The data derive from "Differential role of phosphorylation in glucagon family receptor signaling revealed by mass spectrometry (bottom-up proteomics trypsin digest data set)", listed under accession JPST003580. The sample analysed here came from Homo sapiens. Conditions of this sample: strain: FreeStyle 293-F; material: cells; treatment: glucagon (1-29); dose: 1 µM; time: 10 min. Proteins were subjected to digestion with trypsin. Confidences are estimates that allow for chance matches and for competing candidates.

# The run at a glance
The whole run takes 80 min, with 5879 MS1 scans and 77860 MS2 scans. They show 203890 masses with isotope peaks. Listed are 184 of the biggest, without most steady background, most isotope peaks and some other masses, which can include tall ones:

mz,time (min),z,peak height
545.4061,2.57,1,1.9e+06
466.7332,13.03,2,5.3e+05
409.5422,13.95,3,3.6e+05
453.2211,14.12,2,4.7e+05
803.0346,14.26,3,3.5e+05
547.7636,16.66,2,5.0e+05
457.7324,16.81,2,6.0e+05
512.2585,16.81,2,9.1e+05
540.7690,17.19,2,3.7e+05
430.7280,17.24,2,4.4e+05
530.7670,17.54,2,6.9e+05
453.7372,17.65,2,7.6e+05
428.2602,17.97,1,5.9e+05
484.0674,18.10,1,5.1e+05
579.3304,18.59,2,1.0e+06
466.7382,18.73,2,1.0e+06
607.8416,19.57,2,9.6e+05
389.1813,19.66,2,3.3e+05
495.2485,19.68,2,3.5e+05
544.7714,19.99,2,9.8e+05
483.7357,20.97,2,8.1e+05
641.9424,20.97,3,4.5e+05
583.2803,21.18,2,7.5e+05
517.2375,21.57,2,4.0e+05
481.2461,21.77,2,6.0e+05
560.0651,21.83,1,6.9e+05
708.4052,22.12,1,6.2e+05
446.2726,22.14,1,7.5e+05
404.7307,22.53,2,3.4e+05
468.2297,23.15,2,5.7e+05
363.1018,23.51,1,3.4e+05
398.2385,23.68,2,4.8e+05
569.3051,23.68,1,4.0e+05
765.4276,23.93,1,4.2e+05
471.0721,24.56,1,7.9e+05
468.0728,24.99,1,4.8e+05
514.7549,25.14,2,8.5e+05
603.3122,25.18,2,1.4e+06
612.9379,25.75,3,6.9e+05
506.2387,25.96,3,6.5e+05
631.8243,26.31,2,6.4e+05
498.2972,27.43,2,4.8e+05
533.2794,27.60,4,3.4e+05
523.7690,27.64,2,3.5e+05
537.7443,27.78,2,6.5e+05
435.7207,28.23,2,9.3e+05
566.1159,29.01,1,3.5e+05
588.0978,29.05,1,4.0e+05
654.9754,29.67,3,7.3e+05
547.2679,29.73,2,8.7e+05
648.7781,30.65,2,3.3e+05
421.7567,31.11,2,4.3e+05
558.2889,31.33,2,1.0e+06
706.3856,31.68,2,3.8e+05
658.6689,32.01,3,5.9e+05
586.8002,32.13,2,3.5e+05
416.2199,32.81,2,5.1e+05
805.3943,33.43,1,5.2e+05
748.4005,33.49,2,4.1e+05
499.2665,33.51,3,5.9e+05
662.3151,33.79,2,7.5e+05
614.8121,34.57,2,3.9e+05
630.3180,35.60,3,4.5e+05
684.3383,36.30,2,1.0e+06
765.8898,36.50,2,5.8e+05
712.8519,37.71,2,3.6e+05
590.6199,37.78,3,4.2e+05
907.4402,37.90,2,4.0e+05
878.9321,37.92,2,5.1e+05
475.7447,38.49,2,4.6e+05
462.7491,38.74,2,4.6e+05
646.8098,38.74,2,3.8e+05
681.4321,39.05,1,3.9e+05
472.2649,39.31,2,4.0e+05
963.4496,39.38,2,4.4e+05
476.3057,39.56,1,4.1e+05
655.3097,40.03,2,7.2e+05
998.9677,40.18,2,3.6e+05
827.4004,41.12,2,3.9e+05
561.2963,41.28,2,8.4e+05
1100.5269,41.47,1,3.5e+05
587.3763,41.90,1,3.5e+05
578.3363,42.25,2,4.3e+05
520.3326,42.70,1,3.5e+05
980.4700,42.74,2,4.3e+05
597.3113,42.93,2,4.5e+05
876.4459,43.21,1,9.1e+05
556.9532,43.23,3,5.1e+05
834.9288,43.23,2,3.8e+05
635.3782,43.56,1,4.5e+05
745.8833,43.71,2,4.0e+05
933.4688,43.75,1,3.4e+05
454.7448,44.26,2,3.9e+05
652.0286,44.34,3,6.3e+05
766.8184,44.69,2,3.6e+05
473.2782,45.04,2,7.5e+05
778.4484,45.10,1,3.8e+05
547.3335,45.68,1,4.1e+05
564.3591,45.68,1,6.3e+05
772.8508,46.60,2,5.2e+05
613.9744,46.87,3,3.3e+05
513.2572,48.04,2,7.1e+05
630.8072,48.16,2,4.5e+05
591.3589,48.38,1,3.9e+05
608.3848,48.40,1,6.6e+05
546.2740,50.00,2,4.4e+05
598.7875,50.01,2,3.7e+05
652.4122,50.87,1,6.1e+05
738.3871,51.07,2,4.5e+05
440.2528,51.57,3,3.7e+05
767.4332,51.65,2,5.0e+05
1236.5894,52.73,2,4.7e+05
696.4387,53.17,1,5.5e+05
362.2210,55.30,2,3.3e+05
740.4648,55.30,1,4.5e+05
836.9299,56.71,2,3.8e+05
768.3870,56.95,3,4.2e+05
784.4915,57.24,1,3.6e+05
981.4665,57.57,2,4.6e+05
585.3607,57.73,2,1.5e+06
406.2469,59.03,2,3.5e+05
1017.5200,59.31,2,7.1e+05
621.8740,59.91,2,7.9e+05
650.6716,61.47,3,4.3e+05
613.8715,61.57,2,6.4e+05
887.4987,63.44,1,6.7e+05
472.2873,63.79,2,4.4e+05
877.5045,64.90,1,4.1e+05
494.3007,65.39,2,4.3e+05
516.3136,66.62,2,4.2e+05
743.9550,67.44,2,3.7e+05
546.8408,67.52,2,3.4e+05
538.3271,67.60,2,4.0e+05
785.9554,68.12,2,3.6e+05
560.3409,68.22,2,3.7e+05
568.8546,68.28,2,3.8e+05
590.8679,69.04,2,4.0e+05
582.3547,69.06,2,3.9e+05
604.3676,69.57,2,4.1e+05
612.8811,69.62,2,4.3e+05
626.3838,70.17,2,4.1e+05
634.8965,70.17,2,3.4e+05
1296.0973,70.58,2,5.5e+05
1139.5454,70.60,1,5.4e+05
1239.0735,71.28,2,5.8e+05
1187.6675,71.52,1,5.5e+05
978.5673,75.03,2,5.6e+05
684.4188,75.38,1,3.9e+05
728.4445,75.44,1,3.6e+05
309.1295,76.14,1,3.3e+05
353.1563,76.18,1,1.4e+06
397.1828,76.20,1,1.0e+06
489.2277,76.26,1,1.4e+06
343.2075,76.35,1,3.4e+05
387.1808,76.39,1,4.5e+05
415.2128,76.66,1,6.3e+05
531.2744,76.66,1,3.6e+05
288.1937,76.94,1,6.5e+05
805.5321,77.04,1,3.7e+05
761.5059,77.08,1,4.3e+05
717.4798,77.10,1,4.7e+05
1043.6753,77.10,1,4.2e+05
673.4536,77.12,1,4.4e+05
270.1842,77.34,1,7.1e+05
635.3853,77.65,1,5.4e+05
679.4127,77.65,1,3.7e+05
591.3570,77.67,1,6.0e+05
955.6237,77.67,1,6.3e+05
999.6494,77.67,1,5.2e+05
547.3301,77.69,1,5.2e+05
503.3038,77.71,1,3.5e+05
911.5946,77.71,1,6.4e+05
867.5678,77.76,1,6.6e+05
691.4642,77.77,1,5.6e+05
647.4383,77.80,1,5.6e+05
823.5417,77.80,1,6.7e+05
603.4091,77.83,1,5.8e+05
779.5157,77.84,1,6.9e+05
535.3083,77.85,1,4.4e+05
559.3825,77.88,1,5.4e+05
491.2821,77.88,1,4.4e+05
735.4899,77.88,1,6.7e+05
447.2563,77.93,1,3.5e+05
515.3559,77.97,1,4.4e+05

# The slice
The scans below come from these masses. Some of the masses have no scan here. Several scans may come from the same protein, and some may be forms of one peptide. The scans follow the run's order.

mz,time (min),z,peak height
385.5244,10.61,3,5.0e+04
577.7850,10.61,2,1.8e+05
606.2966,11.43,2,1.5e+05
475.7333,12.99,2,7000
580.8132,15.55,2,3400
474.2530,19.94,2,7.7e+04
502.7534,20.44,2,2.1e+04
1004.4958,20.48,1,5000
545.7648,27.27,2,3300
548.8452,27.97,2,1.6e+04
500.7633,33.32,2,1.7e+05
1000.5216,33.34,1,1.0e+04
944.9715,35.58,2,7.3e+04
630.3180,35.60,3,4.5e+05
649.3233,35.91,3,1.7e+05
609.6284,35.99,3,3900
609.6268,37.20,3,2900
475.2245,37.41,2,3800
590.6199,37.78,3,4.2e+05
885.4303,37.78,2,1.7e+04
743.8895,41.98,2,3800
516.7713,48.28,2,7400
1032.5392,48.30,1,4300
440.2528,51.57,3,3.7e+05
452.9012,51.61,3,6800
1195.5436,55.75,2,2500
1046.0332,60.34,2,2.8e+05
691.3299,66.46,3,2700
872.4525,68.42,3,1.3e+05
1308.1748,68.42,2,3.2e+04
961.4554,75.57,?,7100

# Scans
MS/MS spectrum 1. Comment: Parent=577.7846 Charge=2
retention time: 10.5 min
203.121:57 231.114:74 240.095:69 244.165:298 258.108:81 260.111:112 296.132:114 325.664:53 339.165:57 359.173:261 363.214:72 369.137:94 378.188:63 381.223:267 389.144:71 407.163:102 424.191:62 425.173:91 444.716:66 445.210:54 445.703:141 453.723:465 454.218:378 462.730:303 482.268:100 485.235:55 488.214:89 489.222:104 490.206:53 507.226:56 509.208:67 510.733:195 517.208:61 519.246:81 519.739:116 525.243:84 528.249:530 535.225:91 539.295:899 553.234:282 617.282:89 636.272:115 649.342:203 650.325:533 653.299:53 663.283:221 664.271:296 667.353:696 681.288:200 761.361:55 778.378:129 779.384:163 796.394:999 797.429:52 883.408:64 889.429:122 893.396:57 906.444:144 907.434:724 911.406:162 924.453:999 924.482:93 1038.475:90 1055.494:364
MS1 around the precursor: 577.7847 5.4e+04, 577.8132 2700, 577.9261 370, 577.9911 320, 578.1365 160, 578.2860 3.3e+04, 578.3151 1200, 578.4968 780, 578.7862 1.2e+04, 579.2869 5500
Call: VMQEQGTHPK
P(correct): 99%
From: Myosin-9 (MYH9, P35579)
Marked peaks: 203.121 = a2, 231.114 = b2, 240.095 = int QE-H2O, 244.165 = y2, 258.108 = int QE, 296.132 = int GTH, 325.664 = y6-NH3²⁺, 359.173 = b3, 363.214 = y3-H2O, 381.223 = y3, 424.191 = int QGTH, 453.723 = y8-H2O²⁺, 454.218 = y8-NH3²⁺, 462.730 = y8²⁺, 482.268 = y4, 488.214 = b4, 517.208 = int MQEQ, 519.246 = y9-H2O²⁺, 519.739 = y9-NH3²⁺, 528.249 = y9²⁺, 539.295 = y5, 649.342 = y6-H2O, 650.325 = y6-NH3, 667.353 = y6, 778.378 = y7-H2O, 779.384 = y7-NH3, 796.394 = y7, 883.408 = a8, 893.396 = b8-H2O, 906.444 = y8-H2O, 907.434 = y8-NH3, 911.406 = b8, 924.453 = y8, 1038.475 = y9-NH3, 1055.494 = y9

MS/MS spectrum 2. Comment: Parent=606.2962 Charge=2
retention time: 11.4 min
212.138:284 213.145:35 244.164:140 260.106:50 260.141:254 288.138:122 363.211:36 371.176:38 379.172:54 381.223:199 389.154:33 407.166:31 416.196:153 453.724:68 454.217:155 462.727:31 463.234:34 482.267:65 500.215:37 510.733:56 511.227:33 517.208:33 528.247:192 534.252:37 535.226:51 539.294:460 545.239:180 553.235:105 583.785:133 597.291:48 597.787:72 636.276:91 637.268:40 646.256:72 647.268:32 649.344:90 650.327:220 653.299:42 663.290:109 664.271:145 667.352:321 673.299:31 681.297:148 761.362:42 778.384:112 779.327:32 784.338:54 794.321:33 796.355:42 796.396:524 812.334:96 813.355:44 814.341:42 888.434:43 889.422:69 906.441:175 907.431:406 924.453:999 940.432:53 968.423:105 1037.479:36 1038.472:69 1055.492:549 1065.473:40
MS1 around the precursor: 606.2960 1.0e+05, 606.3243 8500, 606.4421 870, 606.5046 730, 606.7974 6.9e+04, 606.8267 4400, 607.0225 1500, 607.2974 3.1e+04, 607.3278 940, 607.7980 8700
Compared with scan 1, the neutral mass is about 57.02 Da heavier. Shared peaks include scan 1's y4, y5, y6, y7, y8, y8²⁺, y9 and y9²⁺. Moved by the same mass: scan 1's b2 to 288.138, b3 to 416.196, b4 to 545.239, b8 to 968.423.
Call: [Carbamidomethyl]-VMQEQGTHPK
P(correct): 85%
From: Myosin-9 (MYH9, P35579)
Marked peaks: 244.164 = y2, 260.106 = int MQ, 260.141 = a2, 288.138 = b2, 363.211 = y3-H2O, 381.223 = y3, 416.196 = b3, 453.724 = y8-H2O²⁺, 454.217 = y8-NH3²⁺, 462.727 = y8²⁺, 482.267 = y4, 517.208 = int MQEQ, 528.247 = y9²⁺, 539.294 = y5, 545.239 = b4, 597.291 = precursor-H2O²⁺, 597.787 = precursor-NH3²⁺, 649.344 = y6-H2O, 650.327 = y6-NH3, 667.352 = y6, 673.299 = b5, 778.384 = y7-H2O, 796.396 = y7, 813.355 = b7-H2O, 814.341 = b7-NH3, 906.441 = y8-H2O, 907.431 = y8-NH3, 924.453 = y8, 940.432 = a8, 968.423 = b8, 1037.479 = y9-H2O, 1038.472 = y9-NH3, 1055.492 = y9, 1065.473 = b9

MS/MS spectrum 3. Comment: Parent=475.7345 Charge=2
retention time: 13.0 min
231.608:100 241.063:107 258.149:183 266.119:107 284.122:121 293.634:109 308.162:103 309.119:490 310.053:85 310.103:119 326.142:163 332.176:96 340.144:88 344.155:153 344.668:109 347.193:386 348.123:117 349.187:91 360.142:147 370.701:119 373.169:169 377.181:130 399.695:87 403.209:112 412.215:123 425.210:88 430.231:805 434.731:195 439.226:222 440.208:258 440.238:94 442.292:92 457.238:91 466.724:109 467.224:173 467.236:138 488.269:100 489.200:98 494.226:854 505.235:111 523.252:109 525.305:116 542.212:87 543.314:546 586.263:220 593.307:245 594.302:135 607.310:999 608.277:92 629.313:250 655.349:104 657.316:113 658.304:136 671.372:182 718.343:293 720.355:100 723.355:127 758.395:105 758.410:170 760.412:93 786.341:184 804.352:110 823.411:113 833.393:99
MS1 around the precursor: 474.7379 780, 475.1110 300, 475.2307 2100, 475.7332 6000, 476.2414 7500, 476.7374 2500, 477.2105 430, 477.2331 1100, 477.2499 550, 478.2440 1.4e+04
Call: QSQLM[Oxidation]AEK
P(correct): 98%
From: Myosin-9 (MYH9, P35579)
Marked peaks: 326.142 = b3-H2O, 344.155 = b3, 347.193 = y3, 348.123 = int M[Oxidation]AE, 430.231 = y4-CH4SO, 439.226 = b4-H2O, 440.208 = b4-NH3, 457.238 = b4, 466.724 = precursor-H2O²⁺, 467.224 = precursor-NH3²⁺, 494.226 = y4, 543.314 = y5-CH4SO, 586.263 = b5-H2O, 607.310 = y5, 671.372 = y6-CH4SO, 718.343 = y6-NH3, 786.341 = b7-H2O, 804.352 = b7

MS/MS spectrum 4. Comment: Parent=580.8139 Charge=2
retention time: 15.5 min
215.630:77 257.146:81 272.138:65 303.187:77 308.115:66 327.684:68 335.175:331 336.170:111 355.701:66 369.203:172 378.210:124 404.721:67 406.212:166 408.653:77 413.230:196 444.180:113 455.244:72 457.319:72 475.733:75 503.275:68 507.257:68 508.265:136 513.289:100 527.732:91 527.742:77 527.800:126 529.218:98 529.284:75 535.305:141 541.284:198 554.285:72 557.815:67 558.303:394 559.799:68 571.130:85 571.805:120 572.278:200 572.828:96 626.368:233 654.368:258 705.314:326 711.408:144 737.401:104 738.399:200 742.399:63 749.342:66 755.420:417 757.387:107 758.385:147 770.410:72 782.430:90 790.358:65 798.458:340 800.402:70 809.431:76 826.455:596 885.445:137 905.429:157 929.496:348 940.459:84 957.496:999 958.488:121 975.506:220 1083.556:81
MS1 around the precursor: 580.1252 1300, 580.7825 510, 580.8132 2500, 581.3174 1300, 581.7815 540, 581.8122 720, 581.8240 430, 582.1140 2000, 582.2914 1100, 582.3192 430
Call: RQQQLTAMK[Carbamidomethyl]
P(correct): 40%
Alternative assignments: RQQQLTAM[Carbamidomethyl]K 25%
From: Myosin-9 (MYH9, P35579) (or a close relative), if the peptide is right
Marked peaks (best match): 327.684 = b5²⁺, 335.175 = y2, 369.203 = b6-H2O²⁺, 378.210 = b6²⁺, 404.721 = b7-H2O²⁺, 406.212 = y3, 413.230 = b3, 507.257 = y4, 513.289 = a4, 541.284 = b4, 571.805 = precursor-H2O²⁺, 654.368 = b5, 737.401 = b6-H2O, 738.399 = b6-NH3, 755.420 = b6, 798.458 = a7, 809.431 = b7-NH3, 826.455 = b7, 929.496 = a8, 940.459 = b8-NH3, 957.496 = b8

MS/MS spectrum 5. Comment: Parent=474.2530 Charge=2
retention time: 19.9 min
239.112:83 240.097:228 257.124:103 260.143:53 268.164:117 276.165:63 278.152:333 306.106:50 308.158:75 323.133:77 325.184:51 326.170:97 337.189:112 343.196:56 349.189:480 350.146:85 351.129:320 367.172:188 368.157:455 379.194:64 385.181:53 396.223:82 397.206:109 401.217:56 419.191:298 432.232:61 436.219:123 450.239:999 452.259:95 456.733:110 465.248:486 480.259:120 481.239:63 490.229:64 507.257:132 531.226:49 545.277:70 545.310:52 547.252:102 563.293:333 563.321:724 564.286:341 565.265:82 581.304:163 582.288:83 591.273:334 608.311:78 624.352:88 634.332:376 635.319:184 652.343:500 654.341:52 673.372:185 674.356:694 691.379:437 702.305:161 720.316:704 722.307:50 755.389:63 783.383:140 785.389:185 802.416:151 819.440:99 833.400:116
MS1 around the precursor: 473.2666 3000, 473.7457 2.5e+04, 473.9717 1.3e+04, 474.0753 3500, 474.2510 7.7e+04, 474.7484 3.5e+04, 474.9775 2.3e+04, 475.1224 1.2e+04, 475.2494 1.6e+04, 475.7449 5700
Call: QQQLTAMK
P(correct): 99%
From: Myosin-9 (MYH9, P35579) (or a close relative)
Marked peaks: 239.112 = b2-H2O, 240.097 = b2-NH3, 257.124 = b2, 260.143 = y2-H2O, 278.152 = y2, 325.184 = int QLT-H2O, 337.189 = y6-H2O²⁺, 343.196 = int QLT, 349.189 = y3, 367.172 = b3-H2O, 368.157 = b3-NH3, 385.181 = b3, 401.217 = y7-H2O²⁺, 432.232 = y4-H2O, 450.239 = y4, 465.248 = precursor-H2O²⁺, 480.259 = b4-H2O, 481.239 = b4-NH3, 545.310 = y5-H2O, 563.321 = y5, 581.304 = b5-H2O, 582.288 = b5-NH3, 652.343 = b6-H2O, 673.372 = y6-H2O, 674.356 = y6-NH3, 691.379 = y6, 783.383 = b7-H2O, 802.416 = y7-NH3, 819.440 = y7

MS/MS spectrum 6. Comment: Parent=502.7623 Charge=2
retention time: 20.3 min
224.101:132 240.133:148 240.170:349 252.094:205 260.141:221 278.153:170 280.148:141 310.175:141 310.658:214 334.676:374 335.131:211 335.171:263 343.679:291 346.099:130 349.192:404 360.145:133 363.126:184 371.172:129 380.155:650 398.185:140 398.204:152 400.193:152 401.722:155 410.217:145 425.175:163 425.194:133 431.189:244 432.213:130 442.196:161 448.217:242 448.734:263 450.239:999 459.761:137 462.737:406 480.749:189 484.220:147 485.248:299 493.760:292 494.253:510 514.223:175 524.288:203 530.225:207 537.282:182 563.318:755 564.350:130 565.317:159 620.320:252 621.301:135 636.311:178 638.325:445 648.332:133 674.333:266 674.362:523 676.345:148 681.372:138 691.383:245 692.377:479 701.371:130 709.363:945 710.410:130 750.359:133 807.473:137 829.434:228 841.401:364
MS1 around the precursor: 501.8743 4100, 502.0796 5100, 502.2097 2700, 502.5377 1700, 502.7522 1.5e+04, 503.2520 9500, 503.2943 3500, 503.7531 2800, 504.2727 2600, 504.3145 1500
Compared with scan 5, this peptide measures about 57.02 Da heavier. Recurring here: that scan's y2, y3, y4, y5 and y6. Shifted by that mass: that scan's b3 to 442.196.
Call: [Carbamidomethyl]-QQQLTAMK
P(correct): 90%
From: Myosin-9 (MYH9, P35579) (or a close relative)
Marked peaks: 260.141 = y2-H2O, 278.153 = y2, 349.192 = y3, 410.217 = y7²⁺, 425.175 = b3-NH3, 442.196 = b3, 450.239 = y4, 493.760 = precursor-H2O²⁺, 494.253 = precursor-NH3²⁺, 537.282 = b4-H2O, 563.318 = y5, 638.325 = b5-H2O, 674.362 = y6-NH3, 691.383 = y6, 709.363 = b6-H2O, 841.401 = b7-NH3

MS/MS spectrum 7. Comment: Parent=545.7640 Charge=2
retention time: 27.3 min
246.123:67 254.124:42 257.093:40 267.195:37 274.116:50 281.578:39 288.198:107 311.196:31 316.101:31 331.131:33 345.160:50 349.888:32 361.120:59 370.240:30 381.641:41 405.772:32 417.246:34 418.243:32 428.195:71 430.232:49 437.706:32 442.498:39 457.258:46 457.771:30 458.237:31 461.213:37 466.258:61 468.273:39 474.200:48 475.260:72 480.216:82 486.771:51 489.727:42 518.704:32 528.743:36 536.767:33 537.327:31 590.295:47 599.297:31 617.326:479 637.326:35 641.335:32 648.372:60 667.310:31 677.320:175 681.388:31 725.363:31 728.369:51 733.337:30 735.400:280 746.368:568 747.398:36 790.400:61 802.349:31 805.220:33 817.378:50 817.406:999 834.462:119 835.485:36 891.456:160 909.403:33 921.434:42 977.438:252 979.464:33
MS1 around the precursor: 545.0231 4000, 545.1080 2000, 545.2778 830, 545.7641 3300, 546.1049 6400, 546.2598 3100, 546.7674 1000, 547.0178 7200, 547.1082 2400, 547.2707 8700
Call: LC[Carbamidomethyl]AEAEELR
P(correct): 99%
From: Myosin-9 (MYH9, P35579)
Marked peaks: 345.160 = b3, 361.120 = int C[Carbamidomethyl]AE, 417.246 = y3, 474.200 = b4, 480.216 = y8-H2O²⁺, 617.326 = y5, 746.368 = y6, 817.406 = y7, 977.438 = y8

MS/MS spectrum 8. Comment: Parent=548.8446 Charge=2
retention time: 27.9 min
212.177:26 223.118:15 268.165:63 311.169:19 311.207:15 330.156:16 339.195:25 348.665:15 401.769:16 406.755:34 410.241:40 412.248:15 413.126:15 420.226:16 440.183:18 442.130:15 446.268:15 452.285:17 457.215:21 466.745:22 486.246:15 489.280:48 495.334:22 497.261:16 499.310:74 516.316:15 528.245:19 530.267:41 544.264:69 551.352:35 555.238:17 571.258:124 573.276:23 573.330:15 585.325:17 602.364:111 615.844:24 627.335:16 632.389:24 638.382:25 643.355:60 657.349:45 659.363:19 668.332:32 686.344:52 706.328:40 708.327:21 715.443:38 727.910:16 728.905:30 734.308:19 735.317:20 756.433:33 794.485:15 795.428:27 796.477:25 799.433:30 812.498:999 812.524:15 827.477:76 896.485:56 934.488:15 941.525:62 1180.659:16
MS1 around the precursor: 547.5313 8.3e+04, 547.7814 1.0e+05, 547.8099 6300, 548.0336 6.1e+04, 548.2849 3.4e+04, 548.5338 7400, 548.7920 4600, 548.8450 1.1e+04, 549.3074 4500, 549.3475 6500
Call: VK[Carbamidomethyl]PLLQVSR
P(correct): 60%
Alternative assignments: [Carbamidomethyl]-VKPLLQVSR 30%
From: Myosin-9 (MYH9, P35579)
Marked peaks (best match): 268.165 = b2-NH3, 406.755 = y7²⁺, 452.285 = int PLLQ, 489.280 = y4, 495.334 = b4, 499.310 = y8²⁺, 585.325 = y5-NH3, 602.364 = y5, 715.443 = y6, 794.485 = y7-H2O, 812.498 = y7

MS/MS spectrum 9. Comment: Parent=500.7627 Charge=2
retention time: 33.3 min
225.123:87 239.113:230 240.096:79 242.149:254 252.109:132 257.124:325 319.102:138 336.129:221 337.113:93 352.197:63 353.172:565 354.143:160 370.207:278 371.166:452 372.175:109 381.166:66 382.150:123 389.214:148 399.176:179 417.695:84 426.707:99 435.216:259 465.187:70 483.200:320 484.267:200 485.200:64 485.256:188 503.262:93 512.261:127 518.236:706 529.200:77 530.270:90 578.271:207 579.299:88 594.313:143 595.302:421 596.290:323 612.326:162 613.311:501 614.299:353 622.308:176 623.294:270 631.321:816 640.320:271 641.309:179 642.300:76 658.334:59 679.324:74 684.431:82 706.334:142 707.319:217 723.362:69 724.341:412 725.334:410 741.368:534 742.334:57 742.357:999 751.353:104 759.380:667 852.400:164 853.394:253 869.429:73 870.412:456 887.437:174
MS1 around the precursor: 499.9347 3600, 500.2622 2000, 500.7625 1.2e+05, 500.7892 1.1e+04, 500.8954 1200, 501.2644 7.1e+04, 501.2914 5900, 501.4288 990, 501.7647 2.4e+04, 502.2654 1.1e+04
Call: LQQLFNHT
P(correct): 99%
From: Myosin-9 (MYH9, P35579) (or a close relative)
Marked peaks: 225.123 = b2-NH3, 239.113 = y2-H2O, 242.149 = b2, 252.109 = int NH, 257.124 = y2, 352.197 = b3-H2O, 354.143 = y3-NH3, 370.207 = b3, 371.166 = y3, 399.176 = int FNH, 435.216 = y7-H2O²⁺, 503.262 = int QLFN, 512.261 = int LFNH, 518.236 = y4, 613.311 = y5-H2O, 614.299 = y5-NH3, 631.321 = y5, 741.368 = y6-H2O, 742.357 = y6-NH3, 759.380 = y6, 869.429 = y7-H2O, 870.412 = y7-NH3, 887.437 = y7

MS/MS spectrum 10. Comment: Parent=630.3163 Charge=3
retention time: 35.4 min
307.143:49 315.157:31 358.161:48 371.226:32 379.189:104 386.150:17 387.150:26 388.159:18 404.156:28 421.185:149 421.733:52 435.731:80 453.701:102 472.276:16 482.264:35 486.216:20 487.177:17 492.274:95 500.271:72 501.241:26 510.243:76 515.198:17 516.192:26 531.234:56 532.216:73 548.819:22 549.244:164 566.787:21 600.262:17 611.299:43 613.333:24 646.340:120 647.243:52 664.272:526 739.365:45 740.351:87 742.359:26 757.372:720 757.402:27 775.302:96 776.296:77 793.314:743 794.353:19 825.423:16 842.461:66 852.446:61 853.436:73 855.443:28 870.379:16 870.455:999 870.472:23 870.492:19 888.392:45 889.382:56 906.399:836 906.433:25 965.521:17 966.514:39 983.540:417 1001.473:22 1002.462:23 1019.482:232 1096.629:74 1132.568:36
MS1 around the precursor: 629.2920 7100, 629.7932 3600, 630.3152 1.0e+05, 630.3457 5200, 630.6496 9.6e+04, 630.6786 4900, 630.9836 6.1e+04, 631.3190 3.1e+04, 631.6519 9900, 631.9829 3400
Call: KLEEEQIILEDQNC[Carbamidomethyl]K
P(correct): 99%
From: Myosin-9 (MYH9, P35579)
Marked peaks: 307.143 = y2, 315.157 = b5²⁺, 358.161 = int LED, 371.226 = b3, 379.189 = b6²⁺, 387.150 = int EEQ, 388.159 = y6-H2O²⁺, 404.156 = y3-NH3, 421.185 = y3, 435.731 = b7²⁺, 453.701 = y7²⁺, 472.276 = a4, 482.264 = b4-H2O, 486.216 = int LEDQ, 487.177 = int EDQN, 492.274 = b8²⁺, 500.271 = b4, 501.241 = y8-H2O²⁺, 510.243 = y8²⁺, 516.192 = int EEEQ, 531.234 = y4-H2O, 532.216 = y4-NH3, 548.819 = b9²⁺, 549.244 = y4, 566.787 = y9²⁺, 611.299 = b5-H2O, 613.333 = b10²⁺, 647.243 = y5-NH3, 664.272 = y5, 739.365 = b6-H2O, 740.351 = b6-NH3, 757.372 = b6, 775.302 = y6-H2O, 776.296 = y6-NH3, 793.314 = y6, 842.461 = a7, 852.446 = b7-H2O, 853.436 = b7-NH3, 870.455 = b7, 888.392 = y7-H2O, 906.399 = y7, 965.521 = b8-H2O, 966.514 = b8-NH3, 983.540 = b8, 1001.473 = y8-H2O, 1002.462 = y8-NH3, 1019.482 = y8, 1096.629 = b9, 1132.568 = y9

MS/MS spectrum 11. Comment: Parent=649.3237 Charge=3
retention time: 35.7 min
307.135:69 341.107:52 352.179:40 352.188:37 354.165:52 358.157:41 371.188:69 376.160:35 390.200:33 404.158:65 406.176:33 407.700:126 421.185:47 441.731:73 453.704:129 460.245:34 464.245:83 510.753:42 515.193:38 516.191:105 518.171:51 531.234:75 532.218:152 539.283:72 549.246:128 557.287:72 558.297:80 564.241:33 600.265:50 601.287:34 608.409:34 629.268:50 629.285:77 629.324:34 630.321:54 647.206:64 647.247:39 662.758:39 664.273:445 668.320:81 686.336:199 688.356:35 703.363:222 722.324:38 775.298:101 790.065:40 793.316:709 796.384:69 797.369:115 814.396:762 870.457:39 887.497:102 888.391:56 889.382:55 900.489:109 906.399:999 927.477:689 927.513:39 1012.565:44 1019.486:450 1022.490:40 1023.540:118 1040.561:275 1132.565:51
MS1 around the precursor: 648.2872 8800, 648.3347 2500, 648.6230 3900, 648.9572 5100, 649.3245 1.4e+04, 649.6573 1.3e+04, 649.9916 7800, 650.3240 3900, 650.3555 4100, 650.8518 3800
Against scan 10, the neutral mass is about 57.02 Da heavier. Shared peaks include that scan's y3, y4, y5, y6, y7, y7²⁺, y8 and y9. Shifted by that mass, divided by the ion's charge: scan 10's b4 to 557.287, b6 to 814.396, b6²⁺ to 407.700, b7 to 927.477, b7²⁺ to 464.245.
Call: [Carbamidomethyl]-KLEEEQIILEDQNC[Carbamidomethyl]K
P(correct): 65%
From: Myosin-9 (MYH9, P35579), if the peptide is right
Marked peaks: 404.158 = y3-NH3, 407.700 = b6²⁺, 421.185 = y3, 453.704 = y7²⁺, 464.245 = b7²⁺, 516.191 = int EEEQ, 531.234 = y4-H2O, 532.218 = y4-NH3, 539.283 = b4-H2O, 549.246 = y4, 557.287 = b4, 647.247 = y5-NH3, 664.273 = y5, 668.320 = b5-H2O, 686.336 = b5, 775.298 = y6-H2O, 793.316 = y6, 796.384 = b6-H2O, 797.369 = b6-NH3, 814.396 = b6, 888.391 = y7-H2O, 889.382 = y7-NH3, 906.399 = y7, 927.477 = b7, 1012.565 = a8, 1019.486 = y8, 1023.540 = b8-NH3, 1040.561 = b8, 1132.565 = y9

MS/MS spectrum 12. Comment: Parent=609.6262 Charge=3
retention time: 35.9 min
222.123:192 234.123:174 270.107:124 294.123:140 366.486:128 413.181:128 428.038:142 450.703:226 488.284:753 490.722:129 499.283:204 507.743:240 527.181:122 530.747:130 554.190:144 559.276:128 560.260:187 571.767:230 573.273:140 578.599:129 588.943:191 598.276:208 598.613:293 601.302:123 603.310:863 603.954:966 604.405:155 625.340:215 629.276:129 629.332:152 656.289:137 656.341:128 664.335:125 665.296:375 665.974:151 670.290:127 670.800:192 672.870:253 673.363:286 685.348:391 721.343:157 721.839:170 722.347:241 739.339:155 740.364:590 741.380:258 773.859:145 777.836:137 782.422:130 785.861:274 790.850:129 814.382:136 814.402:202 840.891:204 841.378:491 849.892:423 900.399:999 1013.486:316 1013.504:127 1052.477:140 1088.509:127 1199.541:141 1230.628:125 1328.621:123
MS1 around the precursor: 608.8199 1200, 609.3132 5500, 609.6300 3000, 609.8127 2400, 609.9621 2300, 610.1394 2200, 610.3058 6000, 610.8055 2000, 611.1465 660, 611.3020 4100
Call: KQELE[Carbamidomethyl]EIC[Carbamidomethyl]HDLEAR
P(correct): 65%
Alternative assignments: KQELEE[Carbamidomethyl]IC[Carbamidomethyl]HDLEAR 5%
From: Myosin-9 (MYH9, P35579), if the peptide is right
Marked peaks (best match): 450.703 = y7²⁺, 488.284 = y4, 499.283 = b4, 571.767 = y9²⁺, 603.310 = y5, 603.954 = precursor-NH3³⁺, 656.289 = y10-NH3²⁺, 670.290 = b10²⁺, 685.348 = b5, 721.343 = y11²⁺, 721.839 = y11²⁺ iso1, 722.347 = y6-H2O, 740.364 = y6, 785.861 = y12²⁺, 814.402 = b6, 840.891 = y13-H2O²⁺, 841.378 = y13-NH3²⁺, 849.892 = y13²⁺, 900.399 = y7, 1013.486 = y8

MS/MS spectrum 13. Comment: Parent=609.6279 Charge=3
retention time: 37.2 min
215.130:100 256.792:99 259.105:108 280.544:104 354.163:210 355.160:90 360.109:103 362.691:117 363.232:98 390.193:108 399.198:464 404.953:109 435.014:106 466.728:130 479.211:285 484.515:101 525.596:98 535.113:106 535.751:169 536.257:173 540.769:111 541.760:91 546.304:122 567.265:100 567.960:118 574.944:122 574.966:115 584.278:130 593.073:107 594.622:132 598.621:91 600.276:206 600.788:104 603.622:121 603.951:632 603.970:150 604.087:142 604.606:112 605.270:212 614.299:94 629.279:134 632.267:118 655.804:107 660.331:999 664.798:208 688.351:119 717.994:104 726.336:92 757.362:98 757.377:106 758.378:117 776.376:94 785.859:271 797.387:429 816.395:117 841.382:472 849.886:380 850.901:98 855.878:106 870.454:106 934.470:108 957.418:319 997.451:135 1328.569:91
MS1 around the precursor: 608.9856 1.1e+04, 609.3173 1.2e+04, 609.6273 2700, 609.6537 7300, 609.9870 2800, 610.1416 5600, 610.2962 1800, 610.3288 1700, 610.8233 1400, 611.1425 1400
Call: KQELEEIC[Carbamidomethyl]HDLE[Carbamidomethyl]AR
P(correct): 40%
Alternative assignments: KQELEEIC[Carbamidomethyl]HD[Carbamidomethyl]LEAR 30%
From: Myosin-9 (MYH9, P35579), if the peptide is right
Marked peaks (best match): 390.193 = y6-H2O²⁺, 399.198 = y6²⁺, 479.211 = y7²⁺, 535.751 = y8²⁺, 536.257 = y8²⁺ iso1, 584.278 = b9²⁺, 600.276 = y9²⁺, 603.622 = precursor-H2O³⁺, 603.951 = precursor-NH3³⁺, 660.331 = y5, 664.798 = y10²⁺, 757.377 = b6, 785.859 = y12²⁺, 797.387 = y6, 841.382 = y13-NH3²⁺, 849.886 = y13²⁺, 870.454 = b7, 957.418 = y7, 1328.569 = y10

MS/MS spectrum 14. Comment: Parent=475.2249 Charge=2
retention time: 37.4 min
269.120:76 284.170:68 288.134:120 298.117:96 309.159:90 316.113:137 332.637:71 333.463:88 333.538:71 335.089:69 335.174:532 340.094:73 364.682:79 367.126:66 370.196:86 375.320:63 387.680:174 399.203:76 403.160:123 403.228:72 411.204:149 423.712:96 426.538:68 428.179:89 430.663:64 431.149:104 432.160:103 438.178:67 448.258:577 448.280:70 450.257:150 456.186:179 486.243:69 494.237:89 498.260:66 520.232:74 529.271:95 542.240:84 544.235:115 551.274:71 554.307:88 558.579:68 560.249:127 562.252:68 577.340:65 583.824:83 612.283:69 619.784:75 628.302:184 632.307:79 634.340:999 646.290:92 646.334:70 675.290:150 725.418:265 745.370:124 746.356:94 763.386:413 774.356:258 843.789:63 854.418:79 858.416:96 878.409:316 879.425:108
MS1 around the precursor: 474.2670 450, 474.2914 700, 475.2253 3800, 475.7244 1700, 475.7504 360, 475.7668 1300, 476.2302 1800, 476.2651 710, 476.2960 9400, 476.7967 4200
Call: ADEWLM[Carbamidomethyl]K
P(correct): 70%
Alternative assignments: ADEWLMK[Carbamidomethyl] 5%
From: Myosin-9 (MYH9, P35579) (or a close relative), if the peptide is right
Marked peaks (best match): 309.159 = y4-NH3²⁺, 316.113 = b3, 335.174 = y2, 448.258 = y3, 634.340 = y4, 745.370 = y5-H2O, 746.356 = y5-NH3, 763.386 = y5, 878.409 = y6

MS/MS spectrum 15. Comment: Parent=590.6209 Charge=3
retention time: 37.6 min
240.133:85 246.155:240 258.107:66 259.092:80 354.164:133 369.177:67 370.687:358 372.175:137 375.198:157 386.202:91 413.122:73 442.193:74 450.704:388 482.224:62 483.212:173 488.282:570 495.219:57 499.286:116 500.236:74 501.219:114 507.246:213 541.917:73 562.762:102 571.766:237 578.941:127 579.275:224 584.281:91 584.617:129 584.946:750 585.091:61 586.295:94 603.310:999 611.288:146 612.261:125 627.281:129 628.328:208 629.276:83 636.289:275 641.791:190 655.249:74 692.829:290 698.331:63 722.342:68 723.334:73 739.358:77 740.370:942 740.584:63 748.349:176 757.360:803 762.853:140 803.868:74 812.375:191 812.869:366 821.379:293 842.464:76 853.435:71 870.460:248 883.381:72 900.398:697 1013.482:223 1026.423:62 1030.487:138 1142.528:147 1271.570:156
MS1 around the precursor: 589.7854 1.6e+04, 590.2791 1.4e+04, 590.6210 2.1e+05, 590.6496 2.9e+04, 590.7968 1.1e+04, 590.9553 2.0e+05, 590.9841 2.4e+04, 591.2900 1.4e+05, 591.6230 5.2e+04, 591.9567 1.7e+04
Call: KQELEEIC[Carbamidomethyl]HDLEAR
P(correct): 99%
From: Myosin-9 (MYH9, P35579)
Marked peaks: 240.133 = b2-NH3, 246.155 = y2, 258.107 = int QE, 259.092 = int EE, 354.164 = int ELE-H2O, 369.177 = b3-NH3, 370.687 = y6²⁺, 372.175 = int ELE, 375.198 = y3, 386.202 = b3, 413.122 = int C[Carbamidomethyl]HD, 442.193 = y7-NH3²⁺, 450.704 = y7²⁺, 488.282 = y4, 495.219 = int HDLE, 499.286 = b4, 500.236 = int QELE, 501.219 = int ELEE, 507.246 = y8²⁺, 562.762 = y9-H2O²⁺, 571.766 = y9²⁺, 584.281 = b9²⁺, 584.617 = precursor-H2O³⁺, 584.946 = precursor-NH3³⁺, 603.310 = y5, 627.281 = y10-H2O²⁺, 628.328 = b5, 636.289 = y10²⁺, 641.791 = b10²⁺, 692.829 = y11²⁺, 698.331 = b11²⁺, 723.334 = y6-NH3, 739.358 = b6-H2O, 740.370 = y6, 748.349 = y12-H2O²⁺, 762.853 = b12²⁺, 812.375 = y13-H2O²⁺, 812.869 = y13-NH3²⁺, 821.379 = y13²⁺, 842.464 = a7, 853.435 = b7-NH3, 870.460 = b7, 883.381 = y7-NH3, 900.398 = y7, 1013.482 = y8, 1030.487 = b8, 1142.528 = y9, 1271.570 = y10

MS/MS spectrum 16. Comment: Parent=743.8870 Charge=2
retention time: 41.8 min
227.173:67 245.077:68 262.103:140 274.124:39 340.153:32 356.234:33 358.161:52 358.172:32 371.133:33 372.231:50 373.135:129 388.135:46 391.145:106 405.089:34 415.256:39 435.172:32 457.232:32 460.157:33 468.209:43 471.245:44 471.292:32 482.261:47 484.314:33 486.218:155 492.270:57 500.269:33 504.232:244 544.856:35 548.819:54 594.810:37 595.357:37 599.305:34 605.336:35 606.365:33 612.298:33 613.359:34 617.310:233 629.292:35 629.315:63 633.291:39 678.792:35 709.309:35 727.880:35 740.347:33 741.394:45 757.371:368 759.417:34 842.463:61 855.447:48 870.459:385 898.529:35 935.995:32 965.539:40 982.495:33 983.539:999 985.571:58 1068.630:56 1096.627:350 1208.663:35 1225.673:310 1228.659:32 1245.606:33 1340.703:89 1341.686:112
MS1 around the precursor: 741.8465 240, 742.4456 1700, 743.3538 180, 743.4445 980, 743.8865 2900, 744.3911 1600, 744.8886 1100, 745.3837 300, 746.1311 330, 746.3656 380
Compared with scan 10, the neutral mass is about 402.17 Da lighter. Recurring here: that scan's b4, b6, b7, b8, b8²⁺, b9 and b9²⁺. Shifted by that mass: that scan's y5 to 262.103 (y2 here), y6 to 391.145 (y3 here), y7 to 504.232 (y4 here), y8 to 617.310 (y5 here).
Call: KLEEEQIILEDQ
P(correct): 99%
From: Myosin-9 (MYH9, P35579)
Marked peaks: 245.077 = y2-NH3, 262.103 = y2, 340.153 = int LED-H2O, 358.161 = int LED, 373.135 = y3-H2O, 388.135 = int EEE, 391.145 = y3, 471.245 = int ILED, 482.261 = b4-H2O, 486.218 = y4-H2O, 492.270 = b8²⁺, 500.269 = b4, 504.232 = y4, 548.819 = b9²⁺, 599.305 = y5-H2O, 612.298 = b5-NH3, 617.310 = y5, 629.315 = b5, 740.347 = b6-NH3, 757.371 = b6, 842.463 = a7, 870.459 = b7, 965.539 = b8-H2O, 983.539 = b8, 1068.630 = a9, 1096.627 = b9, 1208.663 = b10-NH3, 1225.673 = b10, 1245.606 = y10, 1340.703 = b11

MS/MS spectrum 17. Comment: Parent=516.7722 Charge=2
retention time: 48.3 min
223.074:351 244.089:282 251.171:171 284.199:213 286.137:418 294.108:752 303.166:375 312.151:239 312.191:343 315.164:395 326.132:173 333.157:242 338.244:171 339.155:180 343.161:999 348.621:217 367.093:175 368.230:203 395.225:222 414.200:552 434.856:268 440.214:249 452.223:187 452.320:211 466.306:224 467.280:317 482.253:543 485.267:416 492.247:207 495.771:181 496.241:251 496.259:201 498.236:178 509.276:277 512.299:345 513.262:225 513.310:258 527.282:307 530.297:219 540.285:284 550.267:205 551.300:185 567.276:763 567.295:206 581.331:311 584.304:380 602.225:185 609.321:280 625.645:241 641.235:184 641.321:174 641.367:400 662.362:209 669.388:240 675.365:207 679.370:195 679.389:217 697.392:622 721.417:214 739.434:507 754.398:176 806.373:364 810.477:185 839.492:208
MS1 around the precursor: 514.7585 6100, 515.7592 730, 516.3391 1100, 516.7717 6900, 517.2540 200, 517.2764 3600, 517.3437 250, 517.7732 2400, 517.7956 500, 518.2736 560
Call: IIGLDQVAGM[Oxidation]
P(correct): 98%
From: Myosin-9 (MYH9, P35579)
Marked peaks: 223.074 = y2, 284.199 = b3, 294.108 = y3, 512.299 = b5, 721.417 = b7-H2O, 739.434 = b7, 806.373 = y8, 810.477 = b8

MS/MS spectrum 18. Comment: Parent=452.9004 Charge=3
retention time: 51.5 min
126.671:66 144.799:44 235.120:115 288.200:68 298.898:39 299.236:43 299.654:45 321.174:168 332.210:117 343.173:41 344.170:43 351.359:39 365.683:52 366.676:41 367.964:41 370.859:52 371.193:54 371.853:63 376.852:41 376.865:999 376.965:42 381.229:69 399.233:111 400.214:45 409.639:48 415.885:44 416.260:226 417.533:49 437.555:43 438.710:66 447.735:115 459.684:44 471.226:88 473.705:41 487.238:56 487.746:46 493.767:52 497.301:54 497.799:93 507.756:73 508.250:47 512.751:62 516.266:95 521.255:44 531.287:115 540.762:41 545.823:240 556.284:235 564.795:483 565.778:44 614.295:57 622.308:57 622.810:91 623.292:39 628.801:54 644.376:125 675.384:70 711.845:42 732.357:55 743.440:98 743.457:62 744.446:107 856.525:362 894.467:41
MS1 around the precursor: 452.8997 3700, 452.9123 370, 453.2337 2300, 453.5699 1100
Call: LDPHLVLDQLR plus a calcium ion in place of two protons (+37.947 Da), site not determined
P(correct): 90%
From: Myosin-9 (MYH9, P35579) (or a close relative)
Marked peaks: 288.200 = y2, 399.233 = y3-NH3, 416.260 = y3, 471.226 = b8²⁺, 497.301 = y8²⁺, 531.287 = y4, 545.823 = y9²⁺, 622.308 = y10²⁺, 644.376 = y5, 675.384 = int PHLVLD, 743.440 = y6, 856.525 = y7

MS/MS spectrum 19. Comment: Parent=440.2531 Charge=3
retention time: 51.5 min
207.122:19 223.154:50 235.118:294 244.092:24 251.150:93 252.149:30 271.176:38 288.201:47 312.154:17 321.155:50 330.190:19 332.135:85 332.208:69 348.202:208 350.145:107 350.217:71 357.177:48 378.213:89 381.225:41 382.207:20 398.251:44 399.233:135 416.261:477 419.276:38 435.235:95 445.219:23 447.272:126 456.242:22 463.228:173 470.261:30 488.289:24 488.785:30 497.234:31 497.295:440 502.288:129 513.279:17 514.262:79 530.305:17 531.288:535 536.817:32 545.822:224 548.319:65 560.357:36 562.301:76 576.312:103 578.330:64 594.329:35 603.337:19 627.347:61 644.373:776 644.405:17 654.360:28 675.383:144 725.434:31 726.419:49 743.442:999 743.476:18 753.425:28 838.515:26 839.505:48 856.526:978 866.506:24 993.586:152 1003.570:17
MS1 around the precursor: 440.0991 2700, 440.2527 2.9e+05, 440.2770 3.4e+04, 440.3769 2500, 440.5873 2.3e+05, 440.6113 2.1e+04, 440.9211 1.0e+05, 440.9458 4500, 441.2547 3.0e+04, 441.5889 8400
Compared with scan 18, the neutral mass is about 37.94 Da lighter. The peaks in common include that scan's y2, y3, y4, y5, y6, y7, y8²⁺ and y9²⁺. Shifted by that mass, divided by the ion's charge: scan 18's y10²⁺ to 603.337.
Call: LDPHLVLDQLR
P(correct): 99%
From: Myosin-9 (MYH9, P35579) (or a close relative)
Marked peaks: 207.122 = int PH-CO, 223.154 = int HL-CO, 235.118 = int PH, 244.092 = int DQ, 251.150 = int HL, 271.176 = y2-NH3, 288.201 = y2, 348.202 = int PHL, 350.145 = int DPH, 350.217 = int HLV, 357.177 = int LDQ, 398.251 = y3-H2O, 399.233 = y3-NH3, 416.261 = y3, 435.235 = a4, 445.219 = b4-H2O, 447.272 = int PHLV, 456.242 = int VLDQ, 463.228 = b4, 470.261 = int LDQL, 488.289 = y8-H2O²⁺, 488.785 = y8-NH3²⁺, 497.295 = y8²⁺, 513.279 = y4-H2O, 514.262 = y4-NH3, 531.288 = y4, 536.817 = y9-H2O²⁺, 545.822 = y9²⁺, 548.319 = a5, 560.357 = int PHLVL, 576.312 = b5, 594.329 = y10-H2O²⁺, 603.337 = y10²⁺, 627.347 = y5-NH3, 644.373 = y5, 675.383 = b6, 725.434 = y6-H2O, 726.419 = y6-NH3, 743.442 = y6, 838.515 = y7-H2O, 839.505 = y7-NH3, 856.526 = y7, 993.586 = y8

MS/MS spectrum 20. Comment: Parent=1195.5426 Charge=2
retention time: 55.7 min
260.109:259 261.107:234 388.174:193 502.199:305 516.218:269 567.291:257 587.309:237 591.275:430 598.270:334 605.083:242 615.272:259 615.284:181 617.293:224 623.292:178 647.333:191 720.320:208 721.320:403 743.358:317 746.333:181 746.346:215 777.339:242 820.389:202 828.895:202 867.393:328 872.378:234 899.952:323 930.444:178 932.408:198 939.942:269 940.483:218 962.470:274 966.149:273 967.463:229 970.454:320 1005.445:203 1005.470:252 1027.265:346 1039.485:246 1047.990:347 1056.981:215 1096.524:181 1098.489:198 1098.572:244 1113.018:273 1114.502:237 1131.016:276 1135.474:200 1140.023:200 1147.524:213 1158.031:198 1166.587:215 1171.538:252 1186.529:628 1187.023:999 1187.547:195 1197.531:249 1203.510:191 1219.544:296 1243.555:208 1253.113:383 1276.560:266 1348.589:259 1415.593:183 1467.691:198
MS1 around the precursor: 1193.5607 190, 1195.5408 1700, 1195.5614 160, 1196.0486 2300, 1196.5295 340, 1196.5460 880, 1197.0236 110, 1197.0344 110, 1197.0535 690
Call: no reliable match

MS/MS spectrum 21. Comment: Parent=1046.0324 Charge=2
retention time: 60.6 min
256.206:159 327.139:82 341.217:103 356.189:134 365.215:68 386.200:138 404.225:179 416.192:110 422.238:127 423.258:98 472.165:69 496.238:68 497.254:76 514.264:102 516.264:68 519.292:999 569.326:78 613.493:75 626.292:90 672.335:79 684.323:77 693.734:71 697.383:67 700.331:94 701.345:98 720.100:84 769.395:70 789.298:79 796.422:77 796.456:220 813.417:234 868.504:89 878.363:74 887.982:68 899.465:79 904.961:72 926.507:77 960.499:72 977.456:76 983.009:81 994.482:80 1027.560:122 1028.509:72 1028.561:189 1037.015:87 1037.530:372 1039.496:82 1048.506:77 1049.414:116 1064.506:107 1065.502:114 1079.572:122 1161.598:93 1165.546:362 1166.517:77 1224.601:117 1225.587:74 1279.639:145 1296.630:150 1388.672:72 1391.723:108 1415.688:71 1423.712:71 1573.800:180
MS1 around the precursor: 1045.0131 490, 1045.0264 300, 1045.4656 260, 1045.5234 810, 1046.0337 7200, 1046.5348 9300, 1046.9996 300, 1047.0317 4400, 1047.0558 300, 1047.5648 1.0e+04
Call: [Carbamidomethyl]-IIGLDQVAGM[Oxidation]SETALPGAFK
P(correct): 40%
From: Myosin-9 (MYH9, P35579), if the peptide is right
Marked peaks: 256.206 = a2, 341.217 = b3, 356.189 = int QVAG, 365.215 = y3, 404.225 = y4-H2O, 422.238 = y4, 519.292 = y5, 569.326 = b5, 697.383 = b6, 796.456 = b7, 1037.530 = precursor-NH3²⁺, 1224.601 = y12, 1388.672 = b13

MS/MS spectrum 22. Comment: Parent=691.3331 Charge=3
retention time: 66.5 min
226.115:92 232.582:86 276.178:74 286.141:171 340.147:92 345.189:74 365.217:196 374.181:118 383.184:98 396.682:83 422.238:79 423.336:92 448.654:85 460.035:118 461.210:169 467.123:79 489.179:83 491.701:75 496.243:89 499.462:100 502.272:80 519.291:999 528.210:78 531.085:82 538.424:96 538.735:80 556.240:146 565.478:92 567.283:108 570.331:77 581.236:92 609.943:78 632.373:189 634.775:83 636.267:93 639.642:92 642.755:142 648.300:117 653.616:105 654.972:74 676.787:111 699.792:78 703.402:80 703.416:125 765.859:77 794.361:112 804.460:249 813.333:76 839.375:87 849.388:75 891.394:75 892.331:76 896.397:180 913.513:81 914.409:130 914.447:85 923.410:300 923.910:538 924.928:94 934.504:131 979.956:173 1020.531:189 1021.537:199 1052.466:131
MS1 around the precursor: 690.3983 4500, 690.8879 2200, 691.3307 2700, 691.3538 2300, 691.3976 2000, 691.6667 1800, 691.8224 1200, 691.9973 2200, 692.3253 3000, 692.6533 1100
Call: IIGLDQVAGM[Oxidation]SETALPGAFK with a calcium ion in place of two protons (+37.947 Da) (unlocalised)
P(correct): 40%
From: Myosin-9 (MYH9, P35579), if the peptide is right
Marked peaks: 365.217 = y3, 422.238 = y4, 519.291 = y5, 632.373 = y6, 703.416 = y7, 804.460 = y8, 914.409 = y18-H2O²⁺, 923.410 = y18²⁺, 923.910 = y18²⁺ iso1, 979.956 = y19²⁺, 1020.531 = y10, 1021.537 = y10 iso1, 1052.466 = b10

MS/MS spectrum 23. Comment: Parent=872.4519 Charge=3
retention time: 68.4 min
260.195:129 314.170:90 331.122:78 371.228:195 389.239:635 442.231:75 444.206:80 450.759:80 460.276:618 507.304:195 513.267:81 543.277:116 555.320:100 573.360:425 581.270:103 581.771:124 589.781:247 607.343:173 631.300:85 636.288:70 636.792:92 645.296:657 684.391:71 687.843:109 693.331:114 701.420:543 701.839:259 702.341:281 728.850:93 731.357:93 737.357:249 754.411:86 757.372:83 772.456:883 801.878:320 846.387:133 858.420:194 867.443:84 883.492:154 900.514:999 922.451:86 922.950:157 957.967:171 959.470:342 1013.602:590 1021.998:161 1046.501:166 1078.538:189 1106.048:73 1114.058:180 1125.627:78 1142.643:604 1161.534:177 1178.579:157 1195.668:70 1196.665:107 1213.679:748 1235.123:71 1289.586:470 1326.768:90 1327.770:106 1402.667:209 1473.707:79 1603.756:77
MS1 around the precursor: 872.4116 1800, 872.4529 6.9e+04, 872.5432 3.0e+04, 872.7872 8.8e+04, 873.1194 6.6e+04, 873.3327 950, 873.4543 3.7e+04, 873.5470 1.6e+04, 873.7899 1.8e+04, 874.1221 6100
Call: KLEGDSTDLSDQIAELQAQIAELK
P(correct): 99%
From: Myosin-9 (MYH9, P35579)
Marked peaks: 260.195 = y2, 314.170 = int IAE, 371.228 = b3, 389.239 = y3, 442.231 = int QIAE, 444.206 = int LSDQ, 450.759 = y8²⁺, 460.276 = y4, 507.304 = y9²⁺, 543.277 = b5, 573.360 = y5, 581.270 = b11²⁺, 581.771 = b11²⁺ iso1, 607.343 = y11²⁺, 636.288 = b12-H2O²⁺, 636.792 = b12-H2O²⁺ iso1, 645.296 = b12²⁺, 684.391 = y6-NH3, 693.331 = b13-NH3²⁺, 701.420 = y6, 701.839 = b13²⁺, 702.341 = b13²⁺ iso1, 728.850 = b14-NH3²⁺, 731.357 = b7, 737.357 = b14²⁺, 772.456 = y7, 801.878 = b15²⁺, 846.387 = b8, 858.420 = b16²⁺, 883.492 = y8-NH3, 900.514 = y8, 922.451 = b17²⁺, 922.950 = b17²⁺ iso1, 957.967 = b18²⁺, 959.470 = b9, 1013.602 = y9, 1021.998 = b19²⁺, 1046.501 = b10, 1078.538 = b20²⁺, 1114.058 = b21²⁺, 1142.643 = y10, 1161.534 = b11, 1178.579 = b22²⁺, 1195.668 = y11-H2O, 1213.679 = y11, 1235.123 = b23²⁺, 1289.586 = b12, 1326.768 = y12, 1327.770 = y12 iso1, 1402.667 = b13, 1473.707 = b14

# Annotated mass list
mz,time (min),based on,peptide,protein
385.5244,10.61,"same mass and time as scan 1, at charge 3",VMQEQGTHPK,MYH9
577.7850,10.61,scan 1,VMQEQGTHPK,MYH9
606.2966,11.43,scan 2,[Carbamidomethyl]-VMQEQGTHPK,MYH9
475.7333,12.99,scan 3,QSQLM[Oxidation]AEK,MYH9
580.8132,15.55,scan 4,RQQQLTAMK[Carbamidomethyl] (only a guess),"MYH9 (or a close relative), if the peptide is right"
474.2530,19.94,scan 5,QQQLTAMK,MYH9 (or a close relative)
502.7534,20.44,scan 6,[Carbamidomethyl]-QQQLTAMK,MYH9 (or a close relative)
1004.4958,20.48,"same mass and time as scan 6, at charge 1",[Carbamidomethyl]-QQQLTAMK,MYH9 (or a close relative)
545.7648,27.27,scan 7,LC[Carbamidomethyl]AEAEELR,MYH9
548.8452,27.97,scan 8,VK[Carbamidomethyl]PLLQVSR (site uncertain),MYH9
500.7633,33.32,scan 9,LQQLFNHT,MYH9 (or a close relative)
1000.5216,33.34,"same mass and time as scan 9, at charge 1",LQQLFNHT,MYH9 (or a close relative)
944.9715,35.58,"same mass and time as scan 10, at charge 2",KLEEEQIILEDQNC[Carbamidomethyl]K,MYH9
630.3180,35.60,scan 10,KLEEEQIILEDQNC[Carbamidomethyl]K,MYH9
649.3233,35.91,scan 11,[Carbamidomethyl]-KLEEEQIILEDQNC[Carbamidomethyl]K (uncertain),"MYH9, if the peptide is right"
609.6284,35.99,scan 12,KQELE[Carbamidomethyl]EIC[Carbamidomethyl]HDLEAR (uncertain),"MYH9, if the peptide is right"
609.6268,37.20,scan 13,KQELEEIC[Carbamidomethyl]HDLE[Carbamidomethyl]AR (only a guess),"MYH9, if the peptide is right"
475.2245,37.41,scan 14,ADEWLM[Carbamidomethyl]K (uncertain),"MYH9 (or a close relative), if the peptide is right"
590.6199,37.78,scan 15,KQELEEIC[Carbamidomethyl]HDLEAR,MYH9
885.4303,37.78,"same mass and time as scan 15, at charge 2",KQELEEIC[Carbamidomethyl]HDLEAR,MYH9
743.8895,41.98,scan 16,KLEEEQIILEDQ,MYH9
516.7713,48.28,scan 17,IIGLDQVAGM[Oxidation],MYH9
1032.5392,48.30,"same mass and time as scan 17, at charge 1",IIGLDQVAGM[Oxidation],MYH9
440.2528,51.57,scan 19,LDPHLVLDQLR,MYH9 (or a close relative)
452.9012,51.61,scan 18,LDPHLVLDQLR with a calcium ion in place of two protons (+37.947 Da); the site is not settled,MYH9 (or a close relative)
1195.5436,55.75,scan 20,unlabelled,-
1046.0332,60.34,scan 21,[Carbamidomethyl]-IIGLDQVAGM[Oxidation]SETALPGAFK (only a guess),"MYH9, if the peptide is right"
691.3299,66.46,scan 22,"IIGLDQVAGM[Oxidation]SETALPGAFK and a calcium ion in place of two protons (+37.947 Da), position not fixed by the fragments (only a guess)","MYH9, if the peptide is right"
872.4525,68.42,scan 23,KLEGDSTDLSDQIAELQAQIAELK,MYH9
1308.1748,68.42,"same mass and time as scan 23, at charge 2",KLEGDSTDLSDQIAELQAQIAELK,MYH9
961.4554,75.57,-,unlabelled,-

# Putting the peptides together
- Scans 1, 2, 3, 5, 6, 7, 8, 9, 10, 15, 16, 17, 18, 19 and 23: 12 peptides of Myosin-9 (MYH9, P35579). These scans cover residues 476-483, 546-555, 618-627, 683-693, 803-810, 834-842, 875-882, 895-903, 910-923, 975-989 and 1052-1075 of its 1960 residues. 3 of the peptides could also come from a close relative. Scans 4, 11, 12, 13, 14, 21 and 22 may belong here too.